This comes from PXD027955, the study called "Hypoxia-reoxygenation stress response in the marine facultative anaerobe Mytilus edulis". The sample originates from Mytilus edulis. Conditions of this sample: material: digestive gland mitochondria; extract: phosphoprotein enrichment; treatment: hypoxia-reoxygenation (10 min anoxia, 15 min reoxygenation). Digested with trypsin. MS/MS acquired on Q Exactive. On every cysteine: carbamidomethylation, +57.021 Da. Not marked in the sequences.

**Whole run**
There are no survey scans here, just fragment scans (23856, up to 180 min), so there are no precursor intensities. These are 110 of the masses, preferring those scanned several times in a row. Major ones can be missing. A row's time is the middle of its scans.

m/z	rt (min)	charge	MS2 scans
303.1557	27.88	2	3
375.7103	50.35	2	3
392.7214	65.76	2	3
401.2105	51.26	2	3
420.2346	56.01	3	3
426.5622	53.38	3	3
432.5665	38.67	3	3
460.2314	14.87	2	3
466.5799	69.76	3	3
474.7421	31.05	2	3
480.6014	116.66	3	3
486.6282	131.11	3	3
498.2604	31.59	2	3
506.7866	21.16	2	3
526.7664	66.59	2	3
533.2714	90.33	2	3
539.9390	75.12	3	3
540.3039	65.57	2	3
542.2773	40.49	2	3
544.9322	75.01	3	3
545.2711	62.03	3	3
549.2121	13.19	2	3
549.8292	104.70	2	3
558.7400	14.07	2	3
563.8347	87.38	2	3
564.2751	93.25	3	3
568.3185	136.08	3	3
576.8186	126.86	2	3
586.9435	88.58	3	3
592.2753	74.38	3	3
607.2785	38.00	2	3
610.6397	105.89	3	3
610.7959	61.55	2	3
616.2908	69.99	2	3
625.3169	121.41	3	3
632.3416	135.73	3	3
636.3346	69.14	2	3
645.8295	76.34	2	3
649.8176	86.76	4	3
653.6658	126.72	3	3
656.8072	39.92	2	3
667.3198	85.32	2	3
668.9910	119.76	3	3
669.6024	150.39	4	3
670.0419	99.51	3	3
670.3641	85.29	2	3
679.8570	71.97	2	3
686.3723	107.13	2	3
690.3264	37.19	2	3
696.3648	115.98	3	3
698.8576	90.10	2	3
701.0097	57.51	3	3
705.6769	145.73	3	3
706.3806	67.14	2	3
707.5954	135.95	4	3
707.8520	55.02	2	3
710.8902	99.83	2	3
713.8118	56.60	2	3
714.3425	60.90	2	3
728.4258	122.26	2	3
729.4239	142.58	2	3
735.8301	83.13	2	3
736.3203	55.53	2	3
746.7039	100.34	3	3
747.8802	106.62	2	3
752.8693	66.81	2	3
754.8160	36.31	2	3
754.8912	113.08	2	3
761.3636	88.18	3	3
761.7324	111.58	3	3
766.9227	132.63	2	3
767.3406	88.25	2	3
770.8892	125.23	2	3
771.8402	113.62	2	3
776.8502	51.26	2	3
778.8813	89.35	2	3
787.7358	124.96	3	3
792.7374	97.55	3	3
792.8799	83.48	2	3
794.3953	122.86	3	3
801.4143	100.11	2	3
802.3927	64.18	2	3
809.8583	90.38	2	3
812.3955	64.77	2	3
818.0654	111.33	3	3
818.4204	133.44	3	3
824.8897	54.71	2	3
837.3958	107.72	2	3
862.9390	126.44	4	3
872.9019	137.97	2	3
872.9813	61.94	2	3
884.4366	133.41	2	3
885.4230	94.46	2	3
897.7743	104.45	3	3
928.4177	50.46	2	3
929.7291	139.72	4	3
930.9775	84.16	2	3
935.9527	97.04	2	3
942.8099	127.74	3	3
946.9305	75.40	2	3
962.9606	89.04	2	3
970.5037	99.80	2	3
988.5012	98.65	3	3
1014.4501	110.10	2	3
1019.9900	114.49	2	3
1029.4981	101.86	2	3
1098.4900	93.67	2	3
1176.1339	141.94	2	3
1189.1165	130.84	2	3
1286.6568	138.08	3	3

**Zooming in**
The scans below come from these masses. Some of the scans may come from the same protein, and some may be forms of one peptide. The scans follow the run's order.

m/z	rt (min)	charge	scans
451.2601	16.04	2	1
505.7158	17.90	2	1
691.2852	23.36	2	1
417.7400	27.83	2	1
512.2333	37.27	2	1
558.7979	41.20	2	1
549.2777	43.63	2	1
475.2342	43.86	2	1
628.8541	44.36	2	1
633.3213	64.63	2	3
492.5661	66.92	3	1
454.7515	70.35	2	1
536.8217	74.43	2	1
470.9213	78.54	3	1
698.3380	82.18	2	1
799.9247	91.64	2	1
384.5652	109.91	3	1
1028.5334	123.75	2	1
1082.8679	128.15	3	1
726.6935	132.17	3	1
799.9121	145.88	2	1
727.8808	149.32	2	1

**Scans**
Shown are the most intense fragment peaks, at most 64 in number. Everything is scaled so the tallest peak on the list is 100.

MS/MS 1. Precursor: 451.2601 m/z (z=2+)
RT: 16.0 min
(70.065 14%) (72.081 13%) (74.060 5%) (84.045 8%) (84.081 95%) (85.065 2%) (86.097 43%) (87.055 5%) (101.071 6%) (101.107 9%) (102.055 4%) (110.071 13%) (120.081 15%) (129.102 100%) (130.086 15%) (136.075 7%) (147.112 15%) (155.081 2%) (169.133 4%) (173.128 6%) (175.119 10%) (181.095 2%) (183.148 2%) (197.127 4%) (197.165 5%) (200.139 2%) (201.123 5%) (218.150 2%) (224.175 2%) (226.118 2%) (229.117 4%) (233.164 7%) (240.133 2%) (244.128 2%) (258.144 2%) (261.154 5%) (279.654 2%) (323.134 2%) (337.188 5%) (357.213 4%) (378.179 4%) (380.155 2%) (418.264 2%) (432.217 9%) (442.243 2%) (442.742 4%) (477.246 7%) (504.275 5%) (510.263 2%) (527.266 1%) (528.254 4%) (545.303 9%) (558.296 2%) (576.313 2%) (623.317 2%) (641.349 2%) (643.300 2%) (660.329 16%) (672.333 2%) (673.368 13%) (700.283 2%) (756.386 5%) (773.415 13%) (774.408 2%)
Best candidate: KLDIGNNK
Estimated confidence: 0.99
Protein: Coiled-coil domain-containing protein 81 (MEDL_35641, A0A8S3SV20)
Matched peaks:
- 129.10: y1-H2O
- 84.08: immonium K-NH3
- 86.10: immonium L/I
- 660.33: y6
- 130.09: y1-NH3
- 147.11: y1
- 773.42: y7
- 545.30: y5
- 101.11: a1
- 432.22: y4
- 87.06: immonium N
- 756.39: y7-NH3
- 261.15: y2
- 357.21: b3
- 442.74: precursor-NH3^2
- 643.30: y6-NH3
- 224.18: b2-H2O
- 641.35: b6
- 244.13: y2-NH3

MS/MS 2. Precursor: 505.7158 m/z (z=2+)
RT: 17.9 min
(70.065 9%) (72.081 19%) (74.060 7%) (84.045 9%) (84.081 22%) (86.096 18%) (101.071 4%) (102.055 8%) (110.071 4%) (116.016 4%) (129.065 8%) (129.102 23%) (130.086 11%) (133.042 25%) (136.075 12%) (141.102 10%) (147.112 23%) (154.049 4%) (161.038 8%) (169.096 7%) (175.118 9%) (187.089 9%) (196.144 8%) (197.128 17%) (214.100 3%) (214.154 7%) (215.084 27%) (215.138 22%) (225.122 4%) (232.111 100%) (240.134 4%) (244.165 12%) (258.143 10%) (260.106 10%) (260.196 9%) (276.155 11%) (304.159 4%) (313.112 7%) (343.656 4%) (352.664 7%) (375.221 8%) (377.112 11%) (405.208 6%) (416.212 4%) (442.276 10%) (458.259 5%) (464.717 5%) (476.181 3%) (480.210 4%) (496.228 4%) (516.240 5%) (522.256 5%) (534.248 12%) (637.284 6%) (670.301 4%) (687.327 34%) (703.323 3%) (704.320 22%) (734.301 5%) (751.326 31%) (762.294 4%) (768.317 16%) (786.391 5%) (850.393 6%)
Best candidate: CVNDM[Oxidation]VEK
Estimated confidence: 0.99
Protein: CYP3A (MEDL_13634, A0A8S3QVL4)
Matched peaks:
- 232.11: a2
- 687.33: y6-CH4SO
- 751.33: y6
- 133.04: a1
- 129.10: y1-H2O
- 147.11: y1
- 84.08: immonium K-NH3
- 72.08: immonium V
- 130.09: y1-NH3
- 276.16: y2
- 377.11: int(NDM[Oxidation])
- 258.14: y2-H2O
- 260.11: b2
- 84.05: immonium E-H2O
- 102.06: immonium E
- 375.22: y3
- 637.28: y5
- 850.39: y7
- 522.26: y4
- 458.26: y4-CH4SO
- 786.39: y7-CH4SO
- 734.30: y6-NH3
- 476.18: int(VNDM[Oxidation])

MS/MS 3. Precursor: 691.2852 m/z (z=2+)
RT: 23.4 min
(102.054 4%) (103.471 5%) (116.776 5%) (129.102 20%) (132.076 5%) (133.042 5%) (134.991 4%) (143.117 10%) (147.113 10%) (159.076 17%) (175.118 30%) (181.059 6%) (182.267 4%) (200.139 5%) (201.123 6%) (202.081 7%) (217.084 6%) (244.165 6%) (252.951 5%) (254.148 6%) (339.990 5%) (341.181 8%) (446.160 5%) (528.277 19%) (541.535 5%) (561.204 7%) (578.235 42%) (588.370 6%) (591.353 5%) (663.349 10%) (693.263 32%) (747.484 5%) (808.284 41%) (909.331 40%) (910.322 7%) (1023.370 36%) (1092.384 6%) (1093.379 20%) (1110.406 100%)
Best candidate: TGISNTDDCQDR
Estimated confidence: 0.99
Protein: Alkylglycerone-phosphate synthase (MEDL_44639, A0A8S3TNK3)
Matched peaks:
- 1110.41: y9
- 578.24: y4
- 808.28: y6
- 909.33: y7
- 1023.37: y8
- 693.26: y5
- 175.12: y1
- 1093.38: y9-NH3
- 159.08: b2
- 341.18: b4-H2O
- 202.08: int(SN)
- 561.20: y4-NH3
- 254.15: b3-H2O
- 201.12: int(IS)
- 244.17: a3
- 133.04: immonium C(cam)
- 446.16: y7-H2O^2

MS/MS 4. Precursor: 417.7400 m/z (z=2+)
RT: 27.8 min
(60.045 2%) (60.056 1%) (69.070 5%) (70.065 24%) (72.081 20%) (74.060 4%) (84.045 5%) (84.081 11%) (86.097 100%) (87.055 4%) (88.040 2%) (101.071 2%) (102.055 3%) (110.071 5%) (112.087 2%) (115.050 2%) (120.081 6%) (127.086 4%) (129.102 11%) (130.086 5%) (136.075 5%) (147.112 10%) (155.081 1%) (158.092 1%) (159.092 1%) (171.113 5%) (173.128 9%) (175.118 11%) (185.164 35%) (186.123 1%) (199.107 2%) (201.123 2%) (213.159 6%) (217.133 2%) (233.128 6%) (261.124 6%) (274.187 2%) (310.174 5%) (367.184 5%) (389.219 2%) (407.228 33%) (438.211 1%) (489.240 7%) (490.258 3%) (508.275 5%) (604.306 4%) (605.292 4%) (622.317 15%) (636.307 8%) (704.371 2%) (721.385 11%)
Best candidate: IVNTPYK
Estimated confidence: 0.99
Protein: Transmembrane 9 superfamily member (MEDL_4749, A0A8S3Q065)
Matched peaks:
- 86.10: immonium L/I
- 185.16: a2
- 407.23: y3
- 70.07: immonium P
- 72.08: immonium V
- 622.32: y5
- 129.10: y1-H2O
- 721.39: y6
- 84.08: immonium K-NH3
- 147.11: y1
- 233.13: int(PY-CO)
- 213.16: b2
- 261.12: int(PY)
- 508.28: y4
- 310.17: y2
- 136.08: immonium Y
- 171.11: int(TP-CO)
- 130.09: y1-NH3
- 605.29: y5-NH3
- 74.06: immonium T
- 604.31: y5-H2O
- 87.06: immonium N
- 199.11: int(TP)
- 389.22: y3-H2O

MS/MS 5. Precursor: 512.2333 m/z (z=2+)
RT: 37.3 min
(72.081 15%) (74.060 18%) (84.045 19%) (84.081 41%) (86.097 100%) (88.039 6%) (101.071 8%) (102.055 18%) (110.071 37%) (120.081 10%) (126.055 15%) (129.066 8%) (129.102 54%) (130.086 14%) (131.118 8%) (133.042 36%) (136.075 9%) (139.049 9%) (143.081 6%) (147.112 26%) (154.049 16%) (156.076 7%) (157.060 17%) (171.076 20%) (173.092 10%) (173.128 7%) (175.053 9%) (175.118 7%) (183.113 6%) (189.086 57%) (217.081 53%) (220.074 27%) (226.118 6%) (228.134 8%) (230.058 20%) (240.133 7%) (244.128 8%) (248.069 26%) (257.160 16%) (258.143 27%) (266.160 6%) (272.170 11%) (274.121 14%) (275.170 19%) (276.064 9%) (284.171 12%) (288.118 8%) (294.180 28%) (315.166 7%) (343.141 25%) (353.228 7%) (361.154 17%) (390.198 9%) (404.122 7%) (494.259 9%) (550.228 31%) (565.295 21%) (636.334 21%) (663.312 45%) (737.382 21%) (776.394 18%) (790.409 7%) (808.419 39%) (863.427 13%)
Best candidate: CSILCDQK
Estimated confidence: 0.99
Protein: Transmembrane 9 superfamily member (MEDL_4749, A0A8S3Q065)
Matched peaks:
- 86.10: immonium L/I
- 129.10: y1-H2O
- 663.31: y5
- 84.08: immonium K-NH3
- 133.04: a1
- 550.23: y4
- 258.14: y2-NH3
- 220.07: a2
- 248.07: b2
- 147.11: y1
- 343.14: b3-H2O
- 230.06: b2-H2O
- 275.17: y2
- 84.05: immonium Q-NH3
- 776.39: y6
- 361.15: b3
- 257.16: y2-H2O
- 130.09: y1-NH3
- 863.43: y7
- 390.20: y3
- 101.07: immonium Q
- 404.12: int(CDQ)
- 88.04: immonium D
Apparently also in the isolation window: SEATAAAEFK, 2+, precursor 512.75. Ions: b2 217.08, b3 288.12, y2 294.18, y4 494.26, y5 565.30, y6 636.33, y7 737.38, y8 808.42

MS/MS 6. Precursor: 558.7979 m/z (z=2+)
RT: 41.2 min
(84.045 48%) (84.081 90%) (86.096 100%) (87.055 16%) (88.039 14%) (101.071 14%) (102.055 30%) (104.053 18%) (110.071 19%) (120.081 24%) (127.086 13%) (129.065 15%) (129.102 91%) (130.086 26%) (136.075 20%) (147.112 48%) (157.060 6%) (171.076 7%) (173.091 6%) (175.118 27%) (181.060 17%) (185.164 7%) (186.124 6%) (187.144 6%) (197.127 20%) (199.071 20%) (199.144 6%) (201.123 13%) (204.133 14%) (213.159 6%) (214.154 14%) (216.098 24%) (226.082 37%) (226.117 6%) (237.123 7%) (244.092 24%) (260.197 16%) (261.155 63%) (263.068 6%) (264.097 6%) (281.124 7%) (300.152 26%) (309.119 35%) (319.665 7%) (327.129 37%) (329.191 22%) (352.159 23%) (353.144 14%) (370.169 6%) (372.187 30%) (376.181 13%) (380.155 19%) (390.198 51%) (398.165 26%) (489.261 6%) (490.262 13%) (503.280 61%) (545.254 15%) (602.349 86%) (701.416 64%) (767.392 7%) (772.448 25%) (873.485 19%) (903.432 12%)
Best candidate: ENTAVVIEGGK
Estimated confidence: 0.99
Protein: Uncharacterized protein (MEDL_66668, A0A8S3VEZ7)
Matched peaks:
- 86.10: immonium L/I
- 129.10: y1-H2O
- 84.08: immonium K-NH3
- 602.35: y6
- 701.42: y7
- 261.16: y3
- 503.28: y5
- 390.20: y4
- 147.11: y1
- 84.05: immonium E-H2O
- 226.08: b2-H2O
- 327.13: b3-H2O
- 102.06: a1
- 372.19: y4-H2O
- 398.17: b4-H2O
- 300.15: int(IEG)
- 130.09: y1-NH3
- 772.45: y8
- 244.09: b2
- 216.10: a2
- 87.06: immonium N
- 204.13: y2
- 185.16: int(VI-CO)
- 213.16: int(VI)
- 186.12: y2-H2O
- 173.09: int(TA)
- 199.14: int(VV)

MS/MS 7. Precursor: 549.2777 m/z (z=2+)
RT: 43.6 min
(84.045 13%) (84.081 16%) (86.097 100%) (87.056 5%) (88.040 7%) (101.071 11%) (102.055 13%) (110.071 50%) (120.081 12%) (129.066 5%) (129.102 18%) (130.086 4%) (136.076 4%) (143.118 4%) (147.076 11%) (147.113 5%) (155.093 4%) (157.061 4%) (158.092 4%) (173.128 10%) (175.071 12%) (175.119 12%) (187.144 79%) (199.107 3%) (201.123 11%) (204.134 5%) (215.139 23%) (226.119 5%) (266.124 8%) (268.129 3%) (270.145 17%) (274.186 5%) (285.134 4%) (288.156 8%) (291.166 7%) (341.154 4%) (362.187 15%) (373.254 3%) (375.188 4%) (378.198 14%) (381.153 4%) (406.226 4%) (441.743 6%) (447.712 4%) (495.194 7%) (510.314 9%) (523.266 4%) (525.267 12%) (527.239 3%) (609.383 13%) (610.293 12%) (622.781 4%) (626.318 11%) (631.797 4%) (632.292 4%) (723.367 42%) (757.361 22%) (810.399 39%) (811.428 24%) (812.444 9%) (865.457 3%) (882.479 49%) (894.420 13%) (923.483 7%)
Best candidate: SSISPTFSSGK
Estimated confidence: 0.99
Protein: CYP3A (MEDL_13634, A0A8S3QVL4)
Matched peaks:
- 86.10: immonium L/I
- 723.37: y7
- 810.40: y8
- 129.10: y1-H2O
- 270.15: b3-H2O
- 84.08: immonium K-NH3
- 362.19: y7^2
- 378.20: y4
- 894.42: b9
- 525.27: y5
- 175.07: b2
- 120.08: immonium F
- 147.08: a2
- 626.32: y6
- 288.16: b3
- 923.48: y9
- 291.17: y3
- 147.11: y1
- 204.13: y2
- 157.06: b2-H2O
- 375.19: b4
- 130.09: y1-NH3
Apparently also in the isolation window: TLASDVHVVR, 2+, precursor 548.81. Ions: y1 175.12, b2 215.14, y2 274.19, y3 373.25, y4 510.31, y5 609.38, y8 882.48

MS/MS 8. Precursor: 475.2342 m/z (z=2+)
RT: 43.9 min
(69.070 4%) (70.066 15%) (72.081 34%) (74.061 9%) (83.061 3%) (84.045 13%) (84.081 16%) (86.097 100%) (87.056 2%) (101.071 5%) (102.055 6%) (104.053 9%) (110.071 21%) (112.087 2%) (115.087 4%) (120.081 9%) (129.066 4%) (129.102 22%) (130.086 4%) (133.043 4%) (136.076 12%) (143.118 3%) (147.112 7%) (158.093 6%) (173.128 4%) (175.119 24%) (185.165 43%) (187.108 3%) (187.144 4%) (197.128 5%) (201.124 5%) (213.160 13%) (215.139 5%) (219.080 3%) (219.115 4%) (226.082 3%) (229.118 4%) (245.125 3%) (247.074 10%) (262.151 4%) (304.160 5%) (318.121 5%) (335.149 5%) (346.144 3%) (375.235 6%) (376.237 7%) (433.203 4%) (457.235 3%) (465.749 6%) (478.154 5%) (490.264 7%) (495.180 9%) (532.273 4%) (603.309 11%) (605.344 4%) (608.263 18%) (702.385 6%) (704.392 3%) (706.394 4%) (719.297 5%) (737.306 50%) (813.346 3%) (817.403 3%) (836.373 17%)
Best candidate: IVELCCR
Estimated confidence: 0.99
Protein: Alkylglycerone-phosphate synthase (MEDL_44639, A0A8S3TNK3)
Matched peaks:
- 86.10: immonium L/I
- 737.31: y5
- 185.17: a2
- 72.08: immonium V
- 175.12: y1
- 608.26: y4
- 836.37: y6
- 213.16: b2
- 84.05: immonium E-H2O
- 495.18: y3
- 102.06: immonium E
- 158.09: y1-NH3
- 478.15: y3-NH3
- 318.12: y2-NH3
- 719.30: y5-H2O
- 201.12: int(VE-CO)
- 335.15: y2
- 133.04: immonium C(cam)
- 229.12: int(VE)
- 112.09: immonium R-NH3

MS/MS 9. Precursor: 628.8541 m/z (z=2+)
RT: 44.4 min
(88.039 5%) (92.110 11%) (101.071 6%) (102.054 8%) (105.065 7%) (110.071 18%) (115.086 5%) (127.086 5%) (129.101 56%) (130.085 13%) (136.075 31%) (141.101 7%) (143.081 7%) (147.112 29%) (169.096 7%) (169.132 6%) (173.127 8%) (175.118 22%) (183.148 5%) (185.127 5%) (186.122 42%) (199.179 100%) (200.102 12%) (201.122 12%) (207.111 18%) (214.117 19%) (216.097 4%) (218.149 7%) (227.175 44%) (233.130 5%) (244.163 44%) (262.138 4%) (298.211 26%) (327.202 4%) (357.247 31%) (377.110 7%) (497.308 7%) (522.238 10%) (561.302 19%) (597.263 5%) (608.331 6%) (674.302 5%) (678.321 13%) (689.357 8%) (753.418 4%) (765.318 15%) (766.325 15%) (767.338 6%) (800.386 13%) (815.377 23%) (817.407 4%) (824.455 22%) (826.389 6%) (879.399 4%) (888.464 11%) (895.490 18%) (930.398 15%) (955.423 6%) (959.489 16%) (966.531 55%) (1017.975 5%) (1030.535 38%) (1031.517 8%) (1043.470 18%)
Best candidate: LIAAAQQGM[Oxidation]PLK
Estimated confidence: 0.99
Protein: REPS (MEDL_37880, A0A8S3ST51)
Matched peaks:
- 199.18: a2
- 129.10: y1-H2O
- 966.53: y10-CH4SO
- 227.18: b2
- 1030.54: y10
- 357.25: y3
- 147.11: y1
- 298.21: b3
- 824.46: y8-CH4SO
- 561.30: y5
- 214.12: int(AAA)
- 895.49: y9-CH4SO
- 959.49: y9
- 130.09: y1-NH3
- 800.39: y7-NH3
- 888.46: y8
- 689.36: y6
- 497.31: y5-CH4SO
- 101.07: immonium Q
- 817.41: y7
- 327.20: int(IAAA)
- 753.42: b8

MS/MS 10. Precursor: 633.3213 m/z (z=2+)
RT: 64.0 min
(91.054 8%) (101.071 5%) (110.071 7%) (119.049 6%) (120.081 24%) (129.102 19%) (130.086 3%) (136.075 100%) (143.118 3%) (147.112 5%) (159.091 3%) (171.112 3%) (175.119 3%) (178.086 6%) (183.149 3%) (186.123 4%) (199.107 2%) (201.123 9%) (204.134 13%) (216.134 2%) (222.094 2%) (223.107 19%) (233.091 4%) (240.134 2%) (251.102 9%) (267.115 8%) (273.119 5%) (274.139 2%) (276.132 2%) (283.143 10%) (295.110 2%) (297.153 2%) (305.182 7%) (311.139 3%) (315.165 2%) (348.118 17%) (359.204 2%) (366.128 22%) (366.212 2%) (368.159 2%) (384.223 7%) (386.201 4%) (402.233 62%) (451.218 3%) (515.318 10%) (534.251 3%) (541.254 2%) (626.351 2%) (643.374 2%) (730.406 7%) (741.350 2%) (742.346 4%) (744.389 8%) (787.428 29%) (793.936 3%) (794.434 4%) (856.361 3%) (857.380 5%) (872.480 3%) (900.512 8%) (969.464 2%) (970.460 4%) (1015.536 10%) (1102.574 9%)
Best candidate: YSDLGSQLPTGK
Estimated confidence: 0.99
Protein: Uncharacterized protein (MEDL_66668, A0A8S3VEZ7)
Matched peaks:
- 136.08: immonium Y
- 402.23: y4
- 787.43: y8
- 366.13: b3
- 223.11: a2
- 129.10: y1-H2O
- 348.12: b3-H2O
- 204.13: y2
- 1015.54: y10
- 515.32: y5
- 1102.57: y11
- 251.10: b2
- 900.51: y9
- 730.41: y7
- 384.22: y4-H2O
- 305.18: y3
- 147.11: y1
- 273.12: int(GSQ)
- 101.07: immonium Q
- 233.09: b2-H2O
- 386.20: int(LGSQ)
- 186.12: y2-H2O
- 143.12: int(LG-CO)
- 171.11: int(LG)
- 130.09: y1-NH3
- 199.11: int(PT)
- 643.37: y6
- 626.35: y6-NH3

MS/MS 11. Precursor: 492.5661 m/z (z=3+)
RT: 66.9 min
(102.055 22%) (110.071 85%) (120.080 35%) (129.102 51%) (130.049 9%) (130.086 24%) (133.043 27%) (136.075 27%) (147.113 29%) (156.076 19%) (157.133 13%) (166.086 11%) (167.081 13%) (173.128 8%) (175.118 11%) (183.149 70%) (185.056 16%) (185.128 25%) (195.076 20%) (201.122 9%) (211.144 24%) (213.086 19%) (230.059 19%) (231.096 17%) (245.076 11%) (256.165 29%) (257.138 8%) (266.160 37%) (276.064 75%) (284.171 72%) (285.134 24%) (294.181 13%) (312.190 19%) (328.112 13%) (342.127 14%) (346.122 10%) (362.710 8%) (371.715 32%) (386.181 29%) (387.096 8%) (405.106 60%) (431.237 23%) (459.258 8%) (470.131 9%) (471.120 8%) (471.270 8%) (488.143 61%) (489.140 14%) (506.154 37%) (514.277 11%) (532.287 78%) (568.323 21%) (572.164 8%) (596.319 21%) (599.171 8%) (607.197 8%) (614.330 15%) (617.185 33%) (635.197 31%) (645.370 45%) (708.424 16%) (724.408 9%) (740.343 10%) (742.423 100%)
Best candidate: CDETEVPITFHK
Estimated confidence: 0.99
Protein: CYP3A (MEDL_13634, A0A8S3QVL4)
Matched peaks:
- 742.42: y6
- 110.07: immonium H
- 532.29: y4
- 276.06: b2
- 284.17: y2
- 183.15: int(PI-CO)
- 488.14: b4-H2O
- 405.11: b3
- 129.10: y1-H2O
- 645.37: y5
- 266.16: y2-H2O
- 506.15: b4
- 120.08: immonium F
- 617.19: b5-H2O
- 371.72: y6^2
- 635.20: b5
- 147.11: y1
- 386.18: int(TFH)
- 133.04: a1
- 211.14: int(PI)
- 130.09: y1-NH3
- 285.13: int(FH)
- 431.24: y3
- 102.06: immonium E
- 596.32: int(PITFH)
- 312.19: int(PIT)
- 213.09: int(ET-H2O)
- 231.10: int(ET)
- 294.18: int(PIT-H2O)
- 328.11: int(DET-H2O)
- 514.28: y4-H2O
- 245.08: int(DE)
- 346.12: int(DET)
- 724.41: y6-H2O
- 459.26: int(PITF)
- 387.10: b3-H2O
- 362.71: y6-H2O^2
- 257.14: int(FH-CO)
- 607.20: a5

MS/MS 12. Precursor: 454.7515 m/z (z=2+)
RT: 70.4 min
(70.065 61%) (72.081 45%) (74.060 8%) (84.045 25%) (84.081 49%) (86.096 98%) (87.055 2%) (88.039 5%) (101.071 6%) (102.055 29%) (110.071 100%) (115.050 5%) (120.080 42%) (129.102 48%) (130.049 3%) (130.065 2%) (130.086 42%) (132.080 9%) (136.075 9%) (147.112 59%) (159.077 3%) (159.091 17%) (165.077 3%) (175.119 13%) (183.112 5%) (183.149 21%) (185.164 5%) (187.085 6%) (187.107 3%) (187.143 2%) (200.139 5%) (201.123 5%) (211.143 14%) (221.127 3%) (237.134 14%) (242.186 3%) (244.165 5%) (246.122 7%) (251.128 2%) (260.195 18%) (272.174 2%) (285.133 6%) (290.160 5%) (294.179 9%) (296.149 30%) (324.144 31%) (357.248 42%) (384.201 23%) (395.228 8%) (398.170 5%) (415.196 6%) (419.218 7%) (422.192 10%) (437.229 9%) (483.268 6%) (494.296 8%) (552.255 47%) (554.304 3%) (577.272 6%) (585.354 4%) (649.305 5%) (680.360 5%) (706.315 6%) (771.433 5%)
Best candidate: HWLDPLK
Estimated confidence: 0.99
Protein: FERM domain-containing protein (MEDL_69040, A0A8S3VI75)
Matched peaks:
- 110.07: immonium H
- 86.10: immonium L/I
- 70.07: immonium P
- 147.11: y1
- 84.08: immonium K-NH3
- 129.10: y1-H2O
- 552.26: b4
- 357.25: y3
- 130.09: y1-NH3
- 324.14: b2
- 296.15: a2
- 183.15: int(PL-CO)
- 260.20: y2
- 159.09: immonium W
- 211.14: int(PL)
- 437.23: b3
- 419.22: b3-H2O
- 415.20: int(WLD)
- 771.43: y6
- 88.04: immonium D
- 649.31: b5
- 585.35: y5
- 242.19: y2-H2O

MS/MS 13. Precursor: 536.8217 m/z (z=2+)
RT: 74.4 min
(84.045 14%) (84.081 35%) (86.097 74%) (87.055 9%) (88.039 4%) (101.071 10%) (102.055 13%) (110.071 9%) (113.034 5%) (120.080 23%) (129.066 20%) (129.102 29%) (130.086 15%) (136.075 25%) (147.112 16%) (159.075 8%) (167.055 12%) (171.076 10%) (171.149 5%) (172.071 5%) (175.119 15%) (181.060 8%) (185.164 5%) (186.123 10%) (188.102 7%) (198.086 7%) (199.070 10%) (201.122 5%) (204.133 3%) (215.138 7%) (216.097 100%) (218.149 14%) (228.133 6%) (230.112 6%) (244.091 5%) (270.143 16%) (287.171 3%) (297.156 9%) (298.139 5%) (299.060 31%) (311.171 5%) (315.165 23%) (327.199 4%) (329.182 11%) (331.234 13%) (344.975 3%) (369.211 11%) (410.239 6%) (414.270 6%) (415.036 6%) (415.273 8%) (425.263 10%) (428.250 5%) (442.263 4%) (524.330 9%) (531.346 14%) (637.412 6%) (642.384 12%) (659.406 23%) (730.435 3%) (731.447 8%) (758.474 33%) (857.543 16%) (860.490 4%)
Best candidate: TNVVQSLIAK
Estimated confidence: 0.99
Protein: Phosphatidylinositol-3-phosphatase SAC1 (MEDL_58254, A0A8S3UIQ5)
Matched peaks:
- 216.10: b2
- 86.10: immonium L/I
- 84.08: immonium K-NH3
- 758.47: y7
- 129.10: y1-H2O
- 315.17: b3
- 659.41: y6
- 147.11: y1
- 857.54: y8
- 130.09: y1-NH3
- 531.35: y5
- 84.05: immonium Q-NH3
- 218.15: y2
- 331.23: y3
- 642.38: y6-NH3
- 329.18: int(QSL)
- 101.07: immonium Q
- 199.07: b2-NH3
- 87.06: immonium N
- 297.16: b3-H2O
- 188.10: a2
- 198.09: b2-H2O
- 228.13: int(VQ)
- 298.14: b3-NH3
- 428.25: int(VQSL)
- 311.17: int(QSL-H2O)
- 201.12: y2-NH3
- 442.26: int(QSLI)
- 327.20: int(VVQ)
- 287.17: a3

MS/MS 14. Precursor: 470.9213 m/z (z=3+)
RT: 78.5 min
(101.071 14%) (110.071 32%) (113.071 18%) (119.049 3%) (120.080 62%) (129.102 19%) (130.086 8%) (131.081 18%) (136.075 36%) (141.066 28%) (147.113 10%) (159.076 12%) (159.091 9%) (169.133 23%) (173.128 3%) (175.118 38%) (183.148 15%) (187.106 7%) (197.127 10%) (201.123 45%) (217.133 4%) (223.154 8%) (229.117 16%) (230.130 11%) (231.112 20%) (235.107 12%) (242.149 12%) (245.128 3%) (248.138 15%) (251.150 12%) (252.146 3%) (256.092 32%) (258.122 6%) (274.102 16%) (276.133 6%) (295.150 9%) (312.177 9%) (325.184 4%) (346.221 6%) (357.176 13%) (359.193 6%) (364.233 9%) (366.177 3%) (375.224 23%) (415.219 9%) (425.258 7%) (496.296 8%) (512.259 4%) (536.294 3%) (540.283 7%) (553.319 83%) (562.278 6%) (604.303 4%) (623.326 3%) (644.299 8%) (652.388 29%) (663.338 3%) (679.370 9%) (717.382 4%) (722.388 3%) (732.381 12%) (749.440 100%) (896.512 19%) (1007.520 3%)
Best candidate: GTDIQFPVGAIHR
Estimated confidence: 0.99
Protein: CYP3A (MEDL_13634, A0A8S3QVL4)
Matched peaks:
- 749.44: y7
- 553.32: y5
- 120.08: immonium F
- 201.12: int(DI-CO)
- 175.12: y1
- 110.07: immonium H
- 256.09: b3-H2O
- 652.39: y6
- 141.07: b2-H2O
- 375.22: y7^2
- 169.13: int(PV-CO)
- 896.51: y8
- 131.08: a2
- 229.12: int(DI)
- 274.10: b3
- 248.14: int(QF-CO)
- 101.07: immonium Q
- 357.18: int(DIQ)
- 159.08: b2
- 251.15: int(IH)
- 242.15: int(IQ)
- 197.13: int(PV)
- 295.15: y2-NH3
- 312.18: y2
- 496.30: y4
- 223.15: int(IH-CO)
- 644.30: b6-H2O
- 425.26: y3
- 276.13: int(QF)
- 217.13: int(FP-CO)
- 325.18: int(PVGA)
- 245.13: int(FP)
- 536.29: y5-NH3

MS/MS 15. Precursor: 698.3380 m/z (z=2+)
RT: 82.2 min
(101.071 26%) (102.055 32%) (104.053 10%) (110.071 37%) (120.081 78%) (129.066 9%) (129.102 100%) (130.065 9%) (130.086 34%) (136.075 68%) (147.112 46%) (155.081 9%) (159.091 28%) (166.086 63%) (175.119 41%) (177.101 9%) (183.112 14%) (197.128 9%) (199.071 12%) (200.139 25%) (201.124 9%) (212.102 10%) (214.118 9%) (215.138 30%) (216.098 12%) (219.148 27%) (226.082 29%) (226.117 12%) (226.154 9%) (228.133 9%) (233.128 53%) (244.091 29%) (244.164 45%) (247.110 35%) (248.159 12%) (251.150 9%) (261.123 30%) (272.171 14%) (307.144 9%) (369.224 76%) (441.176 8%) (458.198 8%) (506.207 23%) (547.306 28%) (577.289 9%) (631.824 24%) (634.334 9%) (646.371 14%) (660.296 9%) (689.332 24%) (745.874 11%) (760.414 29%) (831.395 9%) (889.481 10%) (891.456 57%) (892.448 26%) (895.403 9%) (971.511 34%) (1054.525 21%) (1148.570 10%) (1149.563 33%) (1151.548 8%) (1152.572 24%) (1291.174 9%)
Best candidate: ENPYMNVGELTK selected as M+1
Estimated confidence: 0.99
Protein: PCSK5 (MEDL_40056, A0A8S3SZZ6)
Matched peaks:
- 129.10: y1-H2O
- 136.08: immonium Y
- 891.46: y8
- 147.11: y1
- 130.09: y1-NH3
- 102.06: a1
- 226.08: b2-H2O
- 244.09: b2
- 760.41: y7
- 547.31: y5
- 506.21: int(NPYM)
- 1054.53: y9
- 646.37: y6
- 248.16: y2
- 216.10: a2
- 104.05: immonium M

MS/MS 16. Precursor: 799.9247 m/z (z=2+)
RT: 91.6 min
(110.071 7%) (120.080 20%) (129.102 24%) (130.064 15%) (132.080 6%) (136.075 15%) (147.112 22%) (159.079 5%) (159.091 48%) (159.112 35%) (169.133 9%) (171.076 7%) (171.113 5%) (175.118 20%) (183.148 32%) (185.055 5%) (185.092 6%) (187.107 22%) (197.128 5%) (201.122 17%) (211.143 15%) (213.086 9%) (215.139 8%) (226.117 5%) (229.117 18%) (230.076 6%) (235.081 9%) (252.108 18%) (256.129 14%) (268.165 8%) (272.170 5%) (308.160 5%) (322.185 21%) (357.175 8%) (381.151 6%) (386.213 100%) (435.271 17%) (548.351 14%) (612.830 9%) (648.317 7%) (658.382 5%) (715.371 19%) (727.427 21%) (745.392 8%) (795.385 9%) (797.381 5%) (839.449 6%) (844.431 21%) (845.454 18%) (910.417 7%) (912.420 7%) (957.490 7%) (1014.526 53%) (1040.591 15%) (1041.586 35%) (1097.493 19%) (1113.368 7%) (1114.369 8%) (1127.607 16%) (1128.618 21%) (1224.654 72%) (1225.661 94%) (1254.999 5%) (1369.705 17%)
Best candidate: SVSTPIGLETIDPNR
Estimated confidence: 0.99
Protein: Glutamine amidotransferase-like class 1 domain-containing protein 1 (MEDL_63658, A0A8S3VB07)
Matched peaks:
- 386.21: y3
- 1225.66: y11 M+1
- 1224.65: y11
- 1014.53: y9
- 159.11: a2
- 187.11: b2
- 1128.62: y10 M+1
- 175.12: y1
- 715.37: y6
- 1127.61: y10
- 256.13: b3-H2O
- 612.83: y11^2
- 357.18: b4-H2O
- 268.17: int(PIG)
- 957.49: y8

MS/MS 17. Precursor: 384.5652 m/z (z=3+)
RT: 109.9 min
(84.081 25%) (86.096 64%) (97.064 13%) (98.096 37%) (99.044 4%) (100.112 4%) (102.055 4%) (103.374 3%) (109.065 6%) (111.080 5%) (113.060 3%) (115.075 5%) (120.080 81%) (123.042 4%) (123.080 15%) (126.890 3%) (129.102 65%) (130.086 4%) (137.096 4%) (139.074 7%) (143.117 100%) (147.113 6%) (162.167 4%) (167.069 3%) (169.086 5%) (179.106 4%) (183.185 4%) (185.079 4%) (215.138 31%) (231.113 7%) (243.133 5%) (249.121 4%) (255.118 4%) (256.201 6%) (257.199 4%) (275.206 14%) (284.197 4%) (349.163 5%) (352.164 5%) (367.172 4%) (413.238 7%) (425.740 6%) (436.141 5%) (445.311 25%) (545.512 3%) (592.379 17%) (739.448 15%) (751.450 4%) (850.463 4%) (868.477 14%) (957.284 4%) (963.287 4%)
Best candidate: no confident match

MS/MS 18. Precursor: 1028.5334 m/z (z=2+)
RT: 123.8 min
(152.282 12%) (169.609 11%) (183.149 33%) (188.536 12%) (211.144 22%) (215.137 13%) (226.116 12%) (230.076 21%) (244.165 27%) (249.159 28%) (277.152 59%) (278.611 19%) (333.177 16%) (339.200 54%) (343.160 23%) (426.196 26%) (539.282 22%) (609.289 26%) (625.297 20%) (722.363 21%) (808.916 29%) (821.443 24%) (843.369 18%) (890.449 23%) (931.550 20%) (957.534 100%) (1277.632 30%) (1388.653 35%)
Best candidate: IYYPLQGNDAVVLFEGEK selected as M+1
Estimated confidence: 0.80
Close rivals: IYYPLQ[Deamidated]GNDAVVLFEGEK 0.10
The 1 Da shift has two readings: isotope or deamidation.
Protein: PARP9 (MEDL_4745, A0A8S3PZ66)
Matched peaks (top candidate):
- 277.15: b2
- 339.20: int(PLQ)
- 1388.65: y13-NH3
- 1277.63: y12
- 249.16: a2
- 609.29: y5
- 821.44: y7
- 722.36: y6
- 625.30: int(PLQGND)
- 333.18: y3

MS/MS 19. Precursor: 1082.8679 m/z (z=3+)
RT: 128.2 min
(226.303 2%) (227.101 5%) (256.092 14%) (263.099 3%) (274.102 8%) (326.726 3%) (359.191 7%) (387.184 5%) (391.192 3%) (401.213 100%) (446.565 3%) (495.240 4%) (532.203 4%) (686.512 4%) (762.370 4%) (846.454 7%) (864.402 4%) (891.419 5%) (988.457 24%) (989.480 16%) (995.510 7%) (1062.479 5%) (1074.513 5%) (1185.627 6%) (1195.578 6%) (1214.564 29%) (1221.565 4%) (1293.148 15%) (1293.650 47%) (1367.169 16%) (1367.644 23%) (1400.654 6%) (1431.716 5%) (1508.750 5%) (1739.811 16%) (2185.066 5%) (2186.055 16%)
Best candidate: GTDIQFPVGAIHRDPELWPEPEVFDPER
Estimated confidence: 0.90
Protein: CYP3A (MEDL_13634, A0A8S3QVL4)
Matched peaks:
- 401.21: y3
- 1214.56: y10
- 988.46: y8
- 1739.81: y14
- 1293.15: y22^2
- 256.09: b3-H2O
- 274.10: b3
- 359.19: a4
- 1400.65: y11
- 227.10: int(PE)
- 1074.51: y17^2
- 891.42: y7
- 387.18: b4
- 762.37: y6
- 263.10: int(FD)

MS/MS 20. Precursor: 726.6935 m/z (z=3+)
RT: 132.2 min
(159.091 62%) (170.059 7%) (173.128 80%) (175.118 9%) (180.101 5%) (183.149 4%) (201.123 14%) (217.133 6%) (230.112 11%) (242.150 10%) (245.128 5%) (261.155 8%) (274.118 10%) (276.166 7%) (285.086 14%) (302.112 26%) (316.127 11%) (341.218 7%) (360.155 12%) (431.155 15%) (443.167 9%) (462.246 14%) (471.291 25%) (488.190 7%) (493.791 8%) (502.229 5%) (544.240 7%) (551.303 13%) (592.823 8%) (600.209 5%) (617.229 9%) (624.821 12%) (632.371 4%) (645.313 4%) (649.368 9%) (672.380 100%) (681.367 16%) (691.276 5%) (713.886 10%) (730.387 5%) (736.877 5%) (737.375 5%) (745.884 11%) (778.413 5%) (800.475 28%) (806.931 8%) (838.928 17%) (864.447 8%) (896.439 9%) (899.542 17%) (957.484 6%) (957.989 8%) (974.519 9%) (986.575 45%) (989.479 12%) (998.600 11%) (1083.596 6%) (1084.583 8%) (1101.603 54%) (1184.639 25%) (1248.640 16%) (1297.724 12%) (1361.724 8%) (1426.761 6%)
Best candidate: TQLPFDYYSSPFCVPIGGK selected as M+2
Estimated confidence: 0.45
Close rivals: something unlisted 0.55
Protein: Transmembrane 9 superfamily member (MEDL_4749, A0A8S3Q065), if the peptide is right
Matched peaks:
- 471.29: y5
- 230.11: b2
- 974.52: y9
- 261.16: y3
- 957.48: y9-NH3
- 730.39: y7

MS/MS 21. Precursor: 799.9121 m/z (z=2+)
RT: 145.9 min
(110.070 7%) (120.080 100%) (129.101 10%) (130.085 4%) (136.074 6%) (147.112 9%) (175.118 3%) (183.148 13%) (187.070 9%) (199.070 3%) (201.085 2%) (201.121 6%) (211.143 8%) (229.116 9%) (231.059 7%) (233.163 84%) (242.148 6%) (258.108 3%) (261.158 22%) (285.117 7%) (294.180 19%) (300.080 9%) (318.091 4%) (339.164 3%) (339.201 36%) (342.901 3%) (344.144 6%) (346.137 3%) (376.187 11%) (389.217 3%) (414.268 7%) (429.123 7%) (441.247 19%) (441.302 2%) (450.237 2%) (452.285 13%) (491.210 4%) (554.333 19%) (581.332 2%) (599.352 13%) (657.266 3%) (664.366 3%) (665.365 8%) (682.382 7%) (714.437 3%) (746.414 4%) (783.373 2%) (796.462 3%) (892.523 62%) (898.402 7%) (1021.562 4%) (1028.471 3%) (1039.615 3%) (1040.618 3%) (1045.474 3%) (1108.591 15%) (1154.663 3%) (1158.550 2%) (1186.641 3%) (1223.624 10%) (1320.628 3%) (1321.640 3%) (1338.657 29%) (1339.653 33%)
Best candidate: FLDDSEPIQLFFK
Estimated confidence: 0.99
Protein: FERM domain-containing protein (MEDL_69040, A0A8S3VI75)
Matched peaks:
- 120.08: immonium F
- 233.16: a2
- 892.52: y7
- 339.20: int(PIQ)
- 1339.65: y11 M+1
- 1338.66: y11
- 261.16: b2
- 554.33: y4
- 441.25: y3
- 294.18: y2
- 1108.59: y9
- 452.29: int(PIQL)
- 599.35: int(PIQLF)
- 183.15: int(PI-CO)
- 376.19: b3
- 129.10: y1-H2O
- 1223.62: y10
- 300.08: int(DDS-H2O)
- 147.11: y1
- 229.12: int(LD)
- 665.37: y5-NH3
- 211.14: int(PI)
- 231.06: int(DD)
- 682.38: y5
- 344.14: int(LDD)
- 242.15: int(IQ)
- 201.12: int(LD-CO)
- 130.09: y1-NH3
- 491.21: b4
- 318.09: int(DDS)
- 1021.56: y8
- 746.41: int(PIQLFF)
- 389.22: int(QLF)
- 1045.47: b9
- 1321.64: y11-NH3
- 1320.63: y11-H2O
- 1158.55: b10

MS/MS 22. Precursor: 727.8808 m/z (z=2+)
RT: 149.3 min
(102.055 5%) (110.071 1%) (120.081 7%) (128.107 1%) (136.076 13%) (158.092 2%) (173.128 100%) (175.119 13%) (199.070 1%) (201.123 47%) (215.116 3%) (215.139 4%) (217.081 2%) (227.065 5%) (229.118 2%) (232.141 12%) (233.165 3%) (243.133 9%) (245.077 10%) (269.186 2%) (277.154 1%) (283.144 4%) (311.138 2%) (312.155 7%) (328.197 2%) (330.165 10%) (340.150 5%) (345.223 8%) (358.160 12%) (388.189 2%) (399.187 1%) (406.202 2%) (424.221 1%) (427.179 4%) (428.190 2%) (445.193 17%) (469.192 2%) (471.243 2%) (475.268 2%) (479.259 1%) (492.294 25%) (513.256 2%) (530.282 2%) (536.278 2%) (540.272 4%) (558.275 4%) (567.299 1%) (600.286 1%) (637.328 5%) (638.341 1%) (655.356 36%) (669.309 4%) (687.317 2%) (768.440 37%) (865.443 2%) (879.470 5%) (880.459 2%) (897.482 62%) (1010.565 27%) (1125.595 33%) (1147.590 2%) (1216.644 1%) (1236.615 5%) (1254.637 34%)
Best candidate: SLEDIELYFLGR
Estimated confidence: 0.99
Protein: SLC2A8 (MEDL_69043, A0A8S3VKE2)
Matched peaks:
- 173.13: a2
- 897.48: y7
- 201.12: b2
- 768.44: y6
- 655.36: y5
- 1254.64: y10
- 1125.60: y9
- 1010.57: y8
- 492.29: y4
- 445.19: b4
- 175.12: y1
- 136.08: immonium Y
- 358.16: int(LED)
- 232.14: y2
- 245.08: int(ED)
- 330.17: b3
- 243.13: int(LE)
- 345.22: y3
- 120.08: immonium F
- 312.16: b3-H2O
- 1236.62: y10-H2O
- 102.06: immonium E
- 879.47: y7-H2O
- 227.07: int(ED-H2O)
- 340.15: int(LED-H2O)
- 427.18: b4-H2O
- 215.14: int(LE-CO)
- 669.31: b6-H2O
- 558.28: b5
- 283.14: int(YF-CO)
- 215.12: y2-NH3
- 158.09: y1-NH3
- 687.32: b6
- 217.08: int(ED-CO)
- 880.46: y7-NH3
- 311.14: int(YF)
- 471.24: int(LEDI)
- 328.20: y3-NH3
- 475.27: y4-NH3
- 229.12: int(DI)
- 530.28: a5
- 277.15: int(LY)
- 424.22: int(LYF)

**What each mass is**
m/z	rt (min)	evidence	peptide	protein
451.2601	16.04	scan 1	KLDIGNNK	Coiled-coil domain-containing protein 81 (A0A8S3SV20)
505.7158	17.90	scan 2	CVNDM[Oxidation]VEK	CYP3A (A0A8S3QVL4)
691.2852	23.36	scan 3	TGISNTDDCQDR	Alkylglycerone-phosphate synthase (A0A8S3TNK3)
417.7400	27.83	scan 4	IVNTPYK	Transmembrane 9 superfamily member (A0A8S3Q065)
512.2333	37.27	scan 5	CSILCDQK	Transmembrane 9 superfamily member (A0A8S3Q065)
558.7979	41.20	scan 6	ENTAVVIEGGK	Uncharacterized protein (A0A8S3VEZ7)
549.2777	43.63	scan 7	SSISPTFSSGK	CYP3A (A0A8S3QVL4)
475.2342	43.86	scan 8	IVELCCR	Alkylglycerone-phosphate synthase (A0A8S3TNK3)
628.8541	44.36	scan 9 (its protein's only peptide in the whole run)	LIAAAQQGM[Oxidation]PLK	REPS (A0A8S3ST51) (rests on one peptide)
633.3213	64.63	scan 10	YSDLGSQLPTGK	Uncharacterized protein (A0A8S3VEZ7)
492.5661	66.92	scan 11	CDETEVPITFHK	CYP3A (A0A8S3QVL4)
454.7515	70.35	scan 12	HWLDPLK	FERM domain-containing protein (A0A8S3VI75)
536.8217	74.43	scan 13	TNVVQSLIAK	Phosphatidylinositol-3-phosphatase SAC1 (A0A8S3UIQ5)
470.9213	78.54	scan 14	GTDIQFPVGAIHR	CYP3A (A0A8S3QVL4)
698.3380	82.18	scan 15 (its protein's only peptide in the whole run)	ENPYMNVGELTK selected as M+1	PCSK5 (A0A8S3SZZ6) (rests on one peptide)
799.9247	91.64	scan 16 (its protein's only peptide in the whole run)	SVSTPIGLETIDPNR	Glutamine amidotransferase-like class 1 domain-containing protein 1 (A0A8S3VB07) (rests on one peptide)
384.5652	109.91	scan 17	unassigned	-
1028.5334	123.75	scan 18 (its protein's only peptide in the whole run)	IYYPLQGNDAVVLFEGEK selected as M+1 (uncertain)	PARP9 (A0A8S3PZ66) (rests on one peptide)
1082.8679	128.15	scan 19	GTDIQFPVGAIHRDPELWPEPEVFDPER	CYP3A (A0A8S3QVL4)
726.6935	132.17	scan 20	TQLPFDYYSSPFCVPIGGK selected as M+2 (only a guess)	Transmembrane 9 superfamily member (A0A8S3Q065), if the peptide is right
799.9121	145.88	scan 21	FLDDSEPIQLFFK	FERM domain-containing protein (A0A8S3VI75)
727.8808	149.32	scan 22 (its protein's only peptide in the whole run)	SLEDIELYFLGR	SLC2A8 (A0A8S3VKE2) (rests on one peptide)

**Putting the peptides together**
- Scans 2, 7, 11, 14 and 19: 5 peptides of CYP3A (MEDL_13634, A0A8S3QVL4). These scans cover residues 134-144, 155-162, 406-433 and 483-494 of its 577 residues.
- Scans 3 and 8: 2 peptides of Alkylglycerone-phosphate synthase (MEDL_44639, A0A8S3TNK3). These scans cover residues 131-142 and 181-187 of its 626 residues.
- Scans 4 and 5: 2 peptides of Transmembrane 9 superfamily member (MEDL_4749, A0A8S3Q065). These scans cover residues 92-98 and 107-114 of its 202 residues. Scan 20 may belong here too.
- Scans 6 and 10: 2 peptides of Uncharacterized protein (MEDL_66668, A0A8S3VEZ7). These scans cover residues 63-73 and 134-145 of its 183 residues.
- Scans 12 and 21: 2 peptides of FERM domain-containing protein (MEDL_69040, A0A8S3VI75). These scans cover residues 21-33 and 69-75 of its 274 residues.